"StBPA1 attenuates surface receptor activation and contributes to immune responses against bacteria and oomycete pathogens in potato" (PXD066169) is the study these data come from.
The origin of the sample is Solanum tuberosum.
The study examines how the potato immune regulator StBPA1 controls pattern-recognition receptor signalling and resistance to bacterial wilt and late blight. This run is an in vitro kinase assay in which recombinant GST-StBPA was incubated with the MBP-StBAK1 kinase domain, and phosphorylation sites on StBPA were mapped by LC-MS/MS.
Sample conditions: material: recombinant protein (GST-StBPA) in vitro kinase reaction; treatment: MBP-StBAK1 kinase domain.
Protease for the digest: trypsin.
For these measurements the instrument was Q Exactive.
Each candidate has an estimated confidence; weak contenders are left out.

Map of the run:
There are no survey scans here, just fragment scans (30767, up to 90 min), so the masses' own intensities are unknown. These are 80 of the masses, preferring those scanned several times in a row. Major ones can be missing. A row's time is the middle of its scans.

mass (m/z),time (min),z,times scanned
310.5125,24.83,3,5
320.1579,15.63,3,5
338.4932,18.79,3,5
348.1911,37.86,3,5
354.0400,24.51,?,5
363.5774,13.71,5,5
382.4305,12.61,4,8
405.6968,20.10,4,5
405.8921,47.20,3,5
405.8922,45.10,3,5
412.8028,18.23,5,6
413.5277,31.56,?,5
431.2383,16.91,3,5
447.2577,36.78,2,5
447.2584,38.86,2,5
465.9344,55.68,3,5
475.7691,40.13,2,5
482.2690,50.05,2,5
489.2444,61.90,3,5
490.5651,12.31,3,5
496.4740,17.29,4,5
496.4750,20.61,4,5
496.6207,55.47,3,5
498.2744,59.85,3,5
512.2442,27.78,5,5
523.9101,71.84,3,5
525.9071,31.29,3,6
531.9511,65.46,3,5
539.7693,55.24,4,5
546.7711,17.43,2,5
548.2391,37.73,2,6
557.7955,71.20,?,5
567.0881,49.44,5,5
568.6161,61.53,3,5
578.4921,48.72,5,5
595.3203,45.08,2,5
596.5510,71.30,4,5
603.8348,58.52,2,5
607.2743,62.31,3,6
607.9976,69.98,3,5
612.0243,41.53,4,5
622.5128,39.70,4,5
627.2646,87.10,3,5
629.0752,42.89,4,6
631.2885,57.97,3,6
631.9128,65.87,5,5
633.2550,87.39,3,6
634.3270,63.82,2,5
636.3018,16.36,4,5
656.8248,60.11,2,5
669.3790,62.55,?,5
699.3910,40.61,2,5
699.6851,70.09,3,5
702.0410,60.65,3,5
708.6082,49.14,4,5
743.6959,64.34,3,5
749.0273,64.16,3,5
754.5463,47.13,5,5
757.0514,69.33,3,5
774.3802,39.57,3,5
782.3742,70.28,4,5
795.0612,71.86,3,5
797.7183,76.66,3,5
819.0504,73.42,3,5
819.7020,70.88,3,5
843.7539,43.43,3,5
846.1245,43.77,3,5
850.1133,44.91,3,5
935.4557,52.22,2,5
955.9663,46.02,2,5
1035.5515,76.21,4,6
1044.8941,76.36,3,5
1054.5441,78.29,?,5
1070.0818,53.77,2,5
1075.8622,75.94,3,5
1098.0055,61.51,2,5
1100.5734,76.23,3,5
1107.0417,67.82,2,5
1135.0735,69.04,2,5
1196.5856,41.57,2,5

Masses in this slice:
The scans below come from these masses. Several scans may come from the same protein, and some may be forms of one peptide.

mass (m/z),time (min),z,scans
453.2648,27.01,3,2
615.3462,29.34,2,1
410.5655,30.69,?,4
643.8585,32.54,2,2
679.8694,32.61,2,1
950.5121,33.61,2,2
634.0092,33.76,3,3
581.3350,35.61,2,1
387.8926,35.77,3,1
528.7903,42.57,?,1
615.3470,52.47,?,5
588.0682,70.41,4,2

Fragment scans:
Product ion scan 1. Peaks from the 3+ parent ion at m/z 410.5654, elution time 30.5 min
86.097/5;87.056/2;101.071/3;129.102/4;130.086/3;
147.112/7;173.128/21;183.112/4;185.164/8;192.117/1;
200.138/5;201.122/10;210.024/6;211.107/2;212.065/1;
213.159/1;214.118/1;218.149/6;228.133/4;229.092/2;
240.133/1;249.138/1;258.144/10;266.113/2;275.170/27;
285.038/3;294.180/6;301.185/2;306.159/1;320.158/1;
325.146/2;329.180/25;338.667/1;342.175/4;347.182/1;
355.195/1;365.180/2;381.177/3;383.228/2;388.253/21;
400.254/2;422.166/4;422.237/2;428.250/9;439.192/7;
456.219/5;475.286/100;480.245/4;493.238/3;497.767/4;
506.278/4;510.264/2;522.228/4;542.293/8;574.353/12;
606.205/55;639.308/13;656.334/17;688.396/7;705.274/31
Fragment assignments: 147.112 [y1 +K], 218.149 [y2 +A], 275.170 [y3 +G], 388.253 [y4 +L], 475.286 [y5 +S], 574.353 [y6 +V], 688.396 [y7 +N], 201.122 [b2 +TV], 329.180 [b3 +Q], 428.250 [b4 +V], 542.293 [b5 +N], 656.334 [b6 +N], 129.102 [y1-H2O], 130.086 [y1-NH3], 200.138 [y2-H2O], 258.144 [y3-NH3], 506.278 [y10-H2O++], 183.112 [b2-H2O], 639.308 [b6-NH3], 173.128 [a2], 301.185 [a3], 400.254 [a4], 214.118 [internal-VN], 228.133 [internal-VQ], 229.092 [internal-NN], 342.175 [internal-QVN], 456.219 [internal-QVNN], 86.097 [L/I immonium], 87.056 [N immonium], 101.071 [Q immonium]
Peptide candidates:
1. TVQVNNVSLGAK, probability 99%

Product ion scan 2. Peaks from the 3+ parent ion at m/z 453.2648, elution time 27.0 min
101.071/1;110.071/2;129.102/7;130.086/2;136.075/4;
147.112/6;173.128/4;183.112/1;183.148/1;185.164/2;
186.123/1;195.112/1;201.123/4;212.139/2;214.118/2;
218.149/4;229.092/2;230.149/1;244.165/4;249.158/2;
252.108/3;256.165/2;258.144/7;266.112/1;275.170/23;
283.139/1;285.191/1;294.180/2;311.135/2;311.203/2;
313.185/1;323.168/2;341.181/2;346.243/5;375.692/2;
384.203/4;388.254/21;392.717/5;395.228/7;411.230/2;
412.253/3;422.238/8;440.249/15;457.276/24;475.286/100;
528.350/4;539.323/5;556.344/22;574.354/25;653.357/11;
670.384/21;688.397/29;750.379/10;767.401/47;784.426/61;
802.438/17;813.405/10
Relative to scan 1, this peptide measures about 128.10 Da heavier. The peaks in common include that scan's y1, y2, y3, y4, y5, y6 and y7. Shifted by that mass: scan 1's b3 to 457.276 (b4 here), b4 to 556.344 (b5 here), b5 to 670.384 (b6 here), b6 to 784.426 (b7 here).
Fragment assignments: 147.112 [y1 +K], 218.149 [y2 +A], 275.170 [y3 +G], 388.254 [y4 +L], 475.286 [y5 +S], 574.354 [y6 +V], 688.397 [y7 +N], 802.438 [y8 +N], 230.149 [b2 +KT], 457.276 [b4 +VQ], 556.344 [b5 +V], 670.384 [b6 +N], 784.426 [b7 +N], 392.717 [b7++], 129.102 [y1-H2O], 130.086 [y1-NH3], 201.123 [y2-NH3], 258.144 [y3-NH3], 212.139 [b2-H2O], 311.203 [b3-H2O], 440.249 [b4-NH3], 653.357 [b6-NH3], 767.401 [b7-NH3], 384.203 [b7-NH3++], 528.350 [a5], 186.123 [internal-VN-CO], 214.118 [internal-VN], 229.092 [internal-NN], 101.071 [Q immonium]
Peptide candidates:
1. KTVQVNNVSLGAK, probability 99%

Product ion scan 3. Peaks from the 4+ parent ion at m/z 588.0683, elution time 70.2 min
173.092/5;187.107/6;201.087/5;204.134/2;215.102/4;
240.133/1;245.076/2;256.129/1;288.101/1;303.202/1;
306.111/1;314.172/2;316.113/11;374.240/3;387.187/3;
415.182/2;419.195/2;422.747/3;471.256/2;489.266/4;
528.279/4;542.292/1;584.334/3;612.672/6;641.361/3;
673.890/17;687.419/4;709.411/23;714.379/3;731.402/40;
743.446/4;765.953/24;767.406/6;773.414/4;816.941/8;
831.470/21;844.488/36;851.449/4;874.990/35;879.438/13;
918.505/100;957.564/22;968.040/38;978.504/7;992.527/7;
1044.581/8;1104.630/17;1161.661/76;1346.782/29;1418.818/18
Fragment assignments: 731.402 [y7], 844.488 [y8 +L], 422.747 [y8++], 957.564 [y9 +I], 1104.630 [y10 +F], 1161.661 [y11 +G], 1346.782 [y12 +K(cam)], 673.890 [y12++], 709.411 [y13++ +A], 765.953 [y14++ +L], 831.470 [y15++ +M], 874.990 [y16++ +S], 918.505 [y17++ +S], 612.672 [y17+++], 968.040 [y18++ +V], 201.087 [b2 +AE], 316.113 [b3 +D], 415.182 [b4 +V], 528.279 [y5-H2O], 714.379 [y7-NH3], 173.092 [a2], 387.187 [a4], 187.107 [internal-VS], 215.102 [internal-DV], 245.076 [internal-ED], 288.101 [internal-SSM-H2O], 306.111 [internal-SSM], 314.172 [internal-DVV], 374.240 [internal-FIL], 419.195 [internal-SSML]
Peptide candidates:
1. AEDVVSSMLAK(cam)GFILGKDAVNK, probability 90%

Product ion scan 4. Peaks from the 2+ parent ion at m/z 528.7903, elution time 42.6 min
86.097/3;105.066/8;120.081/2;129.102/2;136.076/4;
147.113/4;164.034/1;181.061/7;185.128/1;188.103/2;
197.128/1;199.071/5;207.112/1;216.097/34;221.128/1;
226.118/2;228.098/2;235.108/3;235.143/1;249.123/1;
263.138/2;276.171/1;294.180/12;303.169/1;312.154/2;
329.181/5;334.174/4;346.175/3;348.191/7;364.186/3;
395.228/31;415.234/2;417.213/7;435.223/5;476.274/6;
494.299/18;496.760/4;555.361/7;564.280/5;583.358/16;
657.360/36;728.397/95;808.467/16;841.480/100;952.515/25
Fragment assignments: 147.113 [y1 +K], 294.180 [y2 +F], 395.228 [y3 +T], 494.299 [y4 +V], 657.360 [y5 +Y], 728.397 [y6 +A], 841.480 [y7 +I], 216.097 [b2 +SQ], 329.181 [b3 +I], 129.102 [y1-H2O], 276.171 [y2-H2O], 952.515 [y8-NH3], 199.071 [b2-NH3], 312.154 [b3-NH3], 188.103 [a2], 185.128 [internal-IA], 207.112 [internal-AY-CO], 221.128 [internal-TF-CO], 235.108 [internal-AY], 235.143 [internal-YV-CO], 249.123 [internal-TF], 263.138 [internal-YV], 334.174 [internal-AYV], 346.175 [internal-YVT-H2O], 348.191 [internal-IAY], 364.186 [internal-YVT], 435.223 [internal-AYVT], 86.097 [L/I immonium], 120.081 [F immonium], 136.076 [Y immonium]
Peptide candidates:
1. SQIAYVTFK, probability 99%

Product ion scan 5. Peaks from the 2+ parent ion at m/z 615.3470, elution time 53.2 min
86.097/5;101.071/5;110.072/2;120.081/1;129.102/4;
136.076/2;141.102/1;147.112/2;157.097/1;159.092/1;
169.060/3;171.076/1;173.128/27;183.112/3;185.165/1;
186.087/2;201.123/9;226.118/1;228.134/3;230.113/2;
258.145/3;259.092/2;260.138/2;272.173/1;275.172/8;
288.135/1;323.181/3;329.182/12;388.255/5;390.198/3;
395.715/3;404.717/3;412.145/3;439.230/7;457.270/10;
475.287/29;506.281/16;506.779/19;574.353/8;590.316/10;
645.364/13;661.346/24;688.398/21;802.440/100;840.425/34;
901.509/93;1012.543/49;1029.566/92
Same neutral mass as scan 1, in a different charge state, but 23 min later. Shared peaks include that scan's b2, b3, y1, y3, y4, y5, y6 and y7.
Fragment assignments: 147.112 [y1 +K], 275.172 [y3 +GA], 388.255 [y4 +L], 475.287 [y5 +S], 574.353 [y6 +V], 688.398 [y7 +N], 802.440 [y8 +N], 901.509 [y9 +V], 1029.566 [y10 +Q], 201.123 [b2 +TV], 329.182 [b3 +Q], 1012.543 [b10], 129.102 [y1-H2O], 258.145 [y3-NH3], 506.281 [y10-H2O++], 506.779 [y10-NH3++], 183.112 [b2-H2O], 173.128 [a2], 228.134 [internal-VQ], 86.097 [L/I immonium], 101.071 [Q immonium]
Peptide candidates:
1. TVQVNNVSLGAK, probability 99%

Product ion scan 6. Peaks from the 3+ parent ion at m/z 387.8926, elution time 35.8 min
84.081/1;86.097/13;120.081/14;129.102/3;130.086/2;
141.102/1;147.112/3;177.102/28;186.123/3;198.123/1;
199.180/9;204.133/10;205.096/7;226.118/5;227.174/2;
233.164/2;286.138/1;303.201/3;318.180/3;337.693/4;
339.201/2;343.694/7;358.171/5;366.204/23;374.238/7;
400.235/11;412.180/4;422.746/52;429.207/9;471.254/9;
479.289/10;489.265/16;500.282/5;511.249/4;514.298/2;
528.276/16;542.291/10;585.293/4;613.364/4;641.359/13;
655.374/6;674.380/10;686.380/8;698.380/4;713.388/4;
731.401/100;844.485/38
Fragment assignments: 147.112 [y1 +K], 674.380 [y6], 337.693 [y6++], 844.485 [y8 +LG], 422.746 [y8++], 479.289 [y9++ +I], 205.096 [b2 +GF], 318.180 [b3 +I], 731.401 [b7], 366.204 [b7++], 129.102 [y1-H2O], 130.086 [y1-NH3], 528.276 [y5-H2O], 713.388 [b7-H2O], 177.102 [a2], 186.123 [internal-GK], 199.180 [internal-IL-CO], 227.174 [internal-IL], 286.138 [internal-DAV], 84.081 [K-NH3 immonium], 86.097 [L/I immonium], 120.081 [F immonium]
Peptide candidates:
1. GFILGKDAVNK, probability 99%

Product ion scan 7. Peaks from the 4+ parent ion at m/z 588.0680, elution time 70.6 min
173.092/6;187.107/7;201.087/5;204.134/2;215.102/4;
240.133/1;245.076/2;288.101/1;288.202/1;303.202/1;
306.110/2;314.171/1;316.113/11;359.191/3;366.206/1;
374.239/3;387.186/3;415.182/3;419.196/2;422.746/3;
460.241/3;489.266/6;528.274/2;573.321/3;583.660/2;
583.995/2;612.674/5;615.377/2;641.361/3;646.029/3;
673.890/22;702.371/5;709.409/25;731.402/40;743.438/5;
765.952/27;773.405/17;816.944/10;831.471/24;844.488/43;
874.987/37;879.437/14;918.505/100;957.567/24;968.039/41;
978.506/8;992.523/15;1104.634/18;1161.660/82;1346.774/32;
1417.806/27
The same precursor as scan 3 and at about the same time. Shared peaks include that scan's y12++, y13++, y14++, y15++, y16++, y17++, y17+++ and y18++.
Fragment assignments: 731.402 [y7], 366.206 [y7++], 844.488 [y8 +L], 422.746 [y8++], 957.567 [y9 +I], 1104.634 [y10 +F], 1161.660 [y11 +G], 1346.774 [y12 +K(cam)], 673.890 [y12++], 1417.806 [y13 +A], 709.409 [y13++], 765.952 [y14++ +L], 831.471 [y15++ +M], 874.987 [y16++ +S], 583.660 [y16+++], 918.505 [y17++ +S], 612.674 [y17+++], 968.039 [y18++ +V], 201.087 [b2 +AE], 316.113 [b3 +D], 415.182 [b4 +V], 528.274 [y5-H2O], 173.092 [a2], 387.186 [a4], 187.107 [internal-VS], 215.102 [internal-DV], 245.076 [internal-ED], 288.101 [internal-SSM-H2O], 306.110 [internal-SSM], 314.171 [internal-DVV], 419.196 [internal-SSML], 583.995 [y16+++ M+1]
Peptide candidates:
1. AEDVVSSMLAK(cam)GFILGKDAVNK, probability 90%

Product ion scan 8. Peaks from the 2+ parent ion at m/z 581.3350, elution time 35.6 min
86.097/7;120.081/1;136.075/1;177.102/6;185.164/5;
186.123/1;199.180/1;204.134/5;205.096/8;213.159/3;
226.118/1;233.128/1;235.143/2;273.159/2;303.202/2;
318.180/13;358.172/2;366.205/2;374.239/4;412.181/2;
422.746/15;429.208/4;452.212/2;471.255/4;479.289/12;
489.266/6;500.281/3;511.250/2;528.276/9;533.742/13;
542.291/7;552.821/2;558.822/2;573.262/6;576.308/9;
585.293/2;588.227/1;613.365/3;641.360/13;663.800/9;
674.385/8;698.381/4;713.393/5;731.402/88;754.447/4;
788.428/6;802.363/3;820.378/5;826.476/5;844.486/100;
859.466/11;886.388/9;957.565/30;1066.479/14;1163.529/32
The same neutral mass as scan 6, in a different charge state and at about the same time. Recurring here: scan 6's b2, b3, b7, b7++, y6, y8, y8++ and y9++.
Fragment assignments: 674.385 [y6], 844.486 [y8 +LG], 422.746 [y8++], 957.565 [y9 +I], 479.289 [y9++], 552.821 [y10++ +F], 205.096 [b2 +GF], 318.180 [b3 +I], 731.402 [b7], 366.205 [b7++], 528.276 [y5-H2O], 826.476 [y8-H2O], 713.393 [b7-H2O], 177.102 [a2], 186.123 [internal-GK], 86.097 [L/I immonium], 120.081 [F immonium]
Peptide candidates:
1. GFILGKDAVNK, probability 99%

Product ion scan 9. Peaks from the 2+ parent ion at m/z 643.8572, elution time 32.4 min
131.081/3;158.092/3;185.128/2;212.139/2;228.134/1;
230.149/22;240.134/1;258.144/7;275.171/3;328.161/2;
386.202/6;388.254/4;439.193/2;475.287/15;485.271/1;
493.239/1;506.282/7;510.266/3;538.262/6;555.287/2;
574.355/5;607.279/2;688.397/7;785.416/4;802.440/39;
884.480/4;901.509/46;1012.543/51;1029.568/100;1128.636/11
Relative to scan 5, the neutral mass is about 57.02 Da heavier. Shared peaks include that scan's y3, y4, y5, y6, y7, y8, y9 and y10. Moved by the same mass: that scan's b2 to 258.144, b3 to 386.202.
Fragment assignments: 275.171 [y3 +GAK], 388.254 [y4 +L], 475.287 [y5 +S], 574.355 [y6 +V], 688.397 [y7 +N], 802.440 [y8 +N], 901.509 [y9 +V], 1029.568 [y10 +Q], 1128.636 [y11 +V], 258.144 [b2 +(cam)-TV], 386.202 [b3 +Q], 485.271 [b4 +V], 1012.543 [b9], 785.416 [y8-NH3], 884.480 [y9-NH3], 506.282 [y10-H2O++], 240.134 [b2-H2O], 131.081 [a1], 230.149 [a2], 228.134 [internal-VQ], 328.161 [internal-VNN]
Peptide candidates:
1. (cam)-TVQVNNVSLGAK, probability 80%

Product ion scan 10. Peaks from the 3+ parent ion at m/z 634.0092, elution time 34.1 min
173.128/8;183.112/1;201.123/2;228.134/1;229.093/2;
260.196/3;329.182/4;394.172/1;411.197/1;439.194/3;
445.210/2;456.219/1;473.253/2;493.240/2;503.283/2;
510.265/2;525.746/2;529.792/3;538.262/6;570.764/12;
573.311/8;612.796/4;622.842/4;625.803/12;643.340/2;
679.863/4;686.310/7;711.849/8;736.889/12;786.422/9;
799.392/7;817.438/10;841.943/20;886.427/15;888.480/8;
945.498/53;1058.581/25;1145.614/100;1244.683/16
Compared with scan 5, the neutral mass is about 670.33 Da heavier. The peaks in common include that scan's b2 and b3. Shifted by that mass: scan 5's y1 to 817.438 (y6 here), y3 to 945.498 (y8 here), y4 to 1058.581 (y9 here), y5 to 1145.614 (y10 here), y6 to 1244.683 (y11 here).
Fragment assignments: 260.196 [y2 +IK], 503.283 [y4 +QD], 817.438 [y6 +K(cam)E], 888.480 [y7 +A], 945.498 [y8 +G], 473.253 [y8++], 1058.581 [y9 +L], 529.792 [y9++], 1145.614 [y10 +S], 573.311 [y10++], 1244.683 [y11 +V], 622.842 [y11++], 679.863 [y12++ +N], 736.889 [y13++ +N], 786.422 [y14++ +V], 201.123 [b2 +TV], 329.182 [b3 +Q], 841.943 [y15-NH3++], 183.112 [b2-H2O], 173.128 [a2], 228.134 [internal-VQ], 229.093 [internal-NN], 456.219 [internal-QVNN]
Peptide candidates:
1. TVQVNNVSLGAK(cam)EQDIK, probability 65%
2. TVQVNNVSLGAKE(cam)QDIK, probability 10%
These differ only in where the modification sits.

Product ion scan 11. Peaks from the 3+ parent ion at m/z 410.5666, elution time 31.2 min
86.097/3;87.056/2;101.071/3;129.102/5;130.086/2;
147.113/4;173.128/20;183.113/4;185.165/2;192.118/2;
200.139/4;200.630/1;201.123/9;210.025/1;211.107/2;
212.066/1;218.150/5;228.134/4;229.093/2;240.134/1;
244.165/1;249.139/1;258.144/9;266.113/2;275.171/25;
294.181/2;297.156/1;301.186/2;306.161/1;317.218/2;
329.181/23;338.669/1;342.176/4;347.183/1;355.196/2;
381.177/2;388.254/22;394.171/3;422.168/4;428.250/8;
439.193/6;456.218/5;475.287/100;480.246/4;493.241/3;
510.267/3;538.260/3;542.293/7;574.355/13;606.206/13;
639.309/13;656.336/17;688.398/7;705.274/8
The same neutral mass as scan 5, in a different charge state, but 22 min earlier. Shared peaks include that scan's b2, b3, y1, y3, y4, y5, y6 and y7.
Fragment assignments: 147.113 [y1 +K], 218.150 [y2 +A], 275.171 [y3 +G], 388.254 [y4 +L], 475.287 [y5 +S], 574.355 [y6 +V], 688.398 [y7 +N], 201.123 [b2 +TV], 329.181 [b3 +Q], 428.250 [b4 +V], 542.293 [b5 +N], 656.336 [b6 +N], 129.102 [y1-H2O], 130.086 [y1-NH3], 200.139 [y2-H2O], 258.144 [y3-NH3], 183.113 [b2-H2O], 639.309 [b6-NH3], 173.128 [a2], 301.186 [a3], 228.134 [internal-VQ], 229.093 [internal-NN], 342.176 [internal-QVN], 456.218 [internal-QVNN], 86.097 [L/I immonium], 87.056 [N immonium], 101.071 [Q immonium]
Peptide candidates:
1. TVQVNNVSLGAK, probability 99%

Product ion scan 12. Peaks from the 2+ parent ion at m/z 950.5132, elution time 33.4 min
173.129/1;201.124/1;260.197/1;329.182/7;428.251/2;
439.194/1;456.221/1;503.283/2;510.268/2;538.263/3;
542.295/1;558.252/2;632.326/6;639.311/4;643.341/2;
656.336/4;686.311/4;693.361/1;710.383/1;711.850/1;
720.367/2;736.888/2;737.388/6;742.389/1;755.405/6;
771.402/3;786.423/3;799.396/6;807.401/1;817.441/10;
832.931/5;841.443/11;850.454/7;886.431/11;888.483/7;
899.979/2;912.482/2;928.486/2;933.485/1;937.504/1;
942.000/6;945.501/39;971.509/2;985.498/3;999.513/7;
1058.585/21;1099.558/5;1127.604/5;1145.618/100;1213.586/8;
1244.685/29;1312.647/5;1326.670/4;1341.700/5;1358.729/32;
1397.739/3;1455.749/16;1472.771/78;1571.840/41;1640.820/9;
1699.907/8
Against scan 5, this peptide measures about 670.33 Da heavier. The peaks in common include scan 5's b2 and b3. Moved by the same mass: that scan's y1 to 817.441 (y6 here), y3 to 945.501 (y8 here), y4 to 1058.585 (y9 here), y5 to 1145.618 (y10 here), y6 to 1244.685 (y11 here).
Fragment assignments: 260.197 [y2 +IK], 503.283 [y4 +QD], 632.326 [y5 +E], 817.441 [y6 +K(cam)], 888.483 [y7 +A], 945.501 [y8 +G], 1058.585 [y9 +L], 1145.618 [y10 +S], 1244.685 [y11 +V], 1358.729 [y12 +N], 1472.771 [y13 +N], 736.888 [y13++], 1571.840 [y14 +V], 786.423 [y14++], 1699.907 [y15 +Q], 850.454 [y15++], 899.979 [y16++ +V], 201.124 [b2 +TV], 329.182 [b3 +Q], 428.251 [b4 +V], 542.295 [b5 +N], 656.336 [b6 +N], 755.405 [b7 +V], 1397.739 [b13], 1640.820 [b15 +QD], 1127.604 [y10-H2O], 1341.700 [y12-NH3], 1455.749 [y13-NH3], 841.443 [y15-H2O++], 639.311 [b6-NH3], 737.388 [b7-H2O], 937.504 [b9-H2O], 173.129 [a2], 942.000 [prec-NH3++], 456.221 [internal-QVNN], 558.252 [internal-K(cam)EQD]
Peptide candidates:
1. TVQVNNVSLGAK(cam)EQDIK, probability 90%

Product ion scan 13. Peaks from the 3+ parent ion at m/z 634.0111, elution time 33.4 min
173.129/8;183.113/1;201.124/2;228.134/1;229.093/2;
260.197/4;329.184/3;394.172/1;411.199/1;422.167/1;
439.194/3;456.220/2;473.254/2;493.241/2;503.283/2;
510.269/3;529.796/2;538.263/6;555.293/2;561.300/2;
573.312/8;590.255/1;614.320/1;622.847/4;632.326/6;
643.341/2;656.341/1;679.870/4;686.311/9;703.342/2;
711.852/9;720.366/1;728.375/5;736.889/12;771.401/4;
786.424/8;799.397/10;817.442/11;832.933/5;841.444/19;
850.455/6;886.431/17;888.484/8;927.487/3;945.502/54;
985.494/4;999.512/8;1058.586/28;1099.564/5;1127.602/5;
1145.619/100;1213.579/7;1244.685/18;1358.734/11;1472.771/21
Same neutral mass as scan 12, in a different charge state and at about the same time. Shared peaks include that scan's y9, y10, y11, y12, y13, y13++, y14++ and y15++.
Fragment assignments: 260.197 [y2 +IK], 503.283 [y4 +QD], 632.326 [y5 +E], 817.442 [y6 +K(cam)], 888.484 [y7 +A], 945.502 [y8 +G], 473.254 [y8++], 1058.586 [y9 +L], 529.796 [y9++], 1145.619 [y10 +S], 573.312 [y10++], 1244.685 [y11 +V], 622.847 [y11++], 1358.734 [y12 +N], 679.870 [y12++], 1472.771 [y13 +N], 736.889 [y13++], 786.424 [y14++ +V], 850.455 [y15++ +Q], 201.124 [b2 +TV], 329.184 [b3 +Q], 656.341 [b6 +VNN], 614.320 [y5-H2O], 927.487 [y8-H2O], 1127.602 [y10-H2O], 728.375 [y13-NH3++], 841.444 [y15-H2O++], 183.113 [b2-H2O], 173.129 [a2], 228.134 [internal-VQ], 229.093 [internal-NN], 456.220 [internal-QVNN]
Peptide candidates:
1. TVQVNNVSLGAK(cam)EQDIK, probability 90%

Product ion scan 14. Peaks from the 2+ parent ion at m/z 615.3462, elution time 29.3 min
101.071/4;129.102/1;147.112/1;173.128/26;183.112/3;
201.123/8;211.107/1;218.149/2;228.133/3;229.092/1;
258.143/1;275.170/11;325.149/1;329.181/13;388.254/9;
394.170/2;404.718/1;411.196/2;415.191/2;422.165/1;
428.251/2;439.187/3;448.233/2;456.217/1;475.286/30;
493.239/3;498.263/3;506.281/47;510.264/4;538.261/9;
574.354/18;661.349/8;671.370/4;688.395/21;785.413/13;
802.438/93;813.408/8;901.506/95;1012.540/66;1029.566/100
The same neutral mass as scan 11, in a different charge state, but 2 min earlier. Shared peaks include scan 11's b4, y1, y2, y3, y4, y5, y6 and y7.
Fragment assignments: 147.112 [y1 +K], 218.149 [y2 +A], 275.170 [y3 +G], 388.254 [y4 +L], 475.286 [y5 +S], 574.354 [y6 +V], 688.395 [y7 +N], 802.438 [y8 +N], 901.506 [y9 +V], 1029.566 [y10 +Q], 201.123 [b2 +TV], 329.181 [b3 +Q], 428.251 [b4 +V], 1012.540 [b10], 129.102 [y1-H2O], 258.143 [y3-NH3], 671.370 [y7-NH3], 785.413 [y8-NH3], 506.281 [y10-H2O++], 183.112 [b2-H2O], 173.128 [a2], 228.133 [internal-VQ], 229.092 [internal-NN], 415.191 [internal-NNVS], 456.217 [internal-QVNN], 101.071 [Q immonium]
Peptide candidates:
1. TVQVNNVSLGAK, probability 99%

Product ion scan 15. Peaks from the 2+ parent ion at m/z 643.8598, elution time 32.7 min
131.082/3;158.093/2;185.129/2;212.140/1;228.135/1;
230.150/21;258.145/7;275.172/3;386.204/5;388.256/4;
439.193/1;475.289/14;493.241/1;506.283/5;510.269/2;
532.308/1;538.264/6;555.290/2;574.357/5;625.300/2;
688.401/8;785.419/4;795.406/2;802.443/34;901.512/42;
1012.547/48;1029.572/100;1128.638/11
Against scan 5, the neutral mass is about 57.03 Da heavier. Shared peaks include that scan's y3, y4, y5, y6, y7, y8, y9 and y10. Moved by the same mass: scan 5's b2 to 258.145, b3 to 386.204.
Fragment assignments: 275.172 [y3 +GAK], 388.256 [y4 +L], 475.289 [y5 +S], 574.357 [y6 +V], 688.401 [y7 +N], 802.443 [y8 +N], 901.512 [y9 +V], 1029.572 [y10 +Q], 1128.638 [y11 +V], 258.145 [b2 +(cam)-TV], 386.204 [b3 +Q], 1012.547 [b9], 785.419 [y8-NH3], 506.283 [y10-H2O++], 795.406 [b7-NH3], 131.082 [a1], 230.150 [a2], 228.135 [internal-VQ]
Peptide candidates:
1. (cam)-TVQVNNVSLGAK, probability 70%

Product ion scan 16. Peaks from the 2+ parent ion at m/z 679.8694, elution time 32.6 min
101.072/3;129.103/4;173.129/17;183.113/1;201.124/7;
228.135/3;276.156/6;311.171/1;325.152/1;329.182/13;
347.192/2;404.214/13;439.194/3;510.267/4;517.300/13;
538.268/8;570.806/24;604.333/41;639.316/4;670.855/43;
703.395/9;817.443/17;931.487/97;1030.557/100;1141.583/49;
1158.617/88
Against scan 5, this peptide measures about 129.04 Da heavier. Shared peaks include that scan's b2 and b3. Moved by the same mass: that scan's y1 to 276.156 (y2 here), y3 to 404.214 (y4 here), y4 to 517.300 (y5 here), y5 to 604.333 (y6 here), y6 to 703.395 (y7 here).
Fragment assignments: 276.156 [y2 +KE], 347.192 [y3 +A], 404.214 [y4 +G], 517.300 [y5 +L], 604.333 [y6 +S], 703.395 [y7 +V], 817.443 [y8 +N], 931.487 [y9 +N], 1030.557 [y10 +V], 1158.617 [y11 +Q], 201.124 [b2 +TV], 329.182 [b3 +Q], 1141.583 [y11-NH3], 570.806 [y11-H2O++], 183.113 [b2-H2O], 311.171 [b3-H2O], 639.316 [b6-NH3], 173.129 [a2], 228.135 [internal-VQ], 101.072 [Q immonium]
Peptide candidates:
1. TVQVNNVSLGAKE, probability 99%

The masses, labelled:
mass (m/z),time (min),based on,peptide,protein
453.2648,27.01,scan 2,KTVQVNNVSLGAK,Nucleic acid binding protein (M1CKN2)
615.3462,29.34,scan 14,TVQVNNVSLGAK,Nucleic acid binding protein (M1CKN2)
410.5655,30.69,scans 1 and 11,TVQVNNVSLGAK,Nucleic acid binding protein (M1CKN2)
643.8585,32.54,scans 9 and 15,(cam)-TVQVNNVSLGAK (uncertain),"Nucleic acid binding protein (M1CKN2), if the peptide is right"
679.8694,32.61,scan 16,TVQVNNVSLGAKE,Nucleic acid binding protein (M1CKN2)
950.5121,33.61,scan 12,TVQVNNVSLGAK(cam)EQDIK,Nucleic acid binding protein (M1CKN2)
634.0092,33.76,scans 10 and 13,TVQVNNVSLGAK(cam)EQDIK,Nucleic acid binding protein (M1CKN2)
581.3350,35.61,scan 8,GFILGKDAVNK,a variant or close relative of Nucleic acid binding protein (M1CKN2)
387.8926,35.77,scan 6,GFILGKDAVNK,a variant or close relative of Nucleic acid binding protein (M1CKN2)
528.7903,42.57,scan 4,SQIAYVTFK,a variant or close relative of Nucleic acid binding protein (M1CKN2)
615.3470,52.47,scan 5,TVQVNNVSLGAK,Nucleic acid binding protein (M1CKN2)
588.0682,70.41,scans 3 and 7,AEDVVSSMLAK(cam)GFILGKDAVNK,a variant or close relative of Nucleic acid binding protein (M1CKN2)

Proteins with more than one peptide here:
- Scans 1, 2, 3, 4, 5, 6, 7, 8, 11, 12, 13, 14 and 16: 7 peptides of Nucleic acid binding protein (LOC102601596, M1CKN2) or of its close relatives. Scans 9, 10 and 15 may belong here too.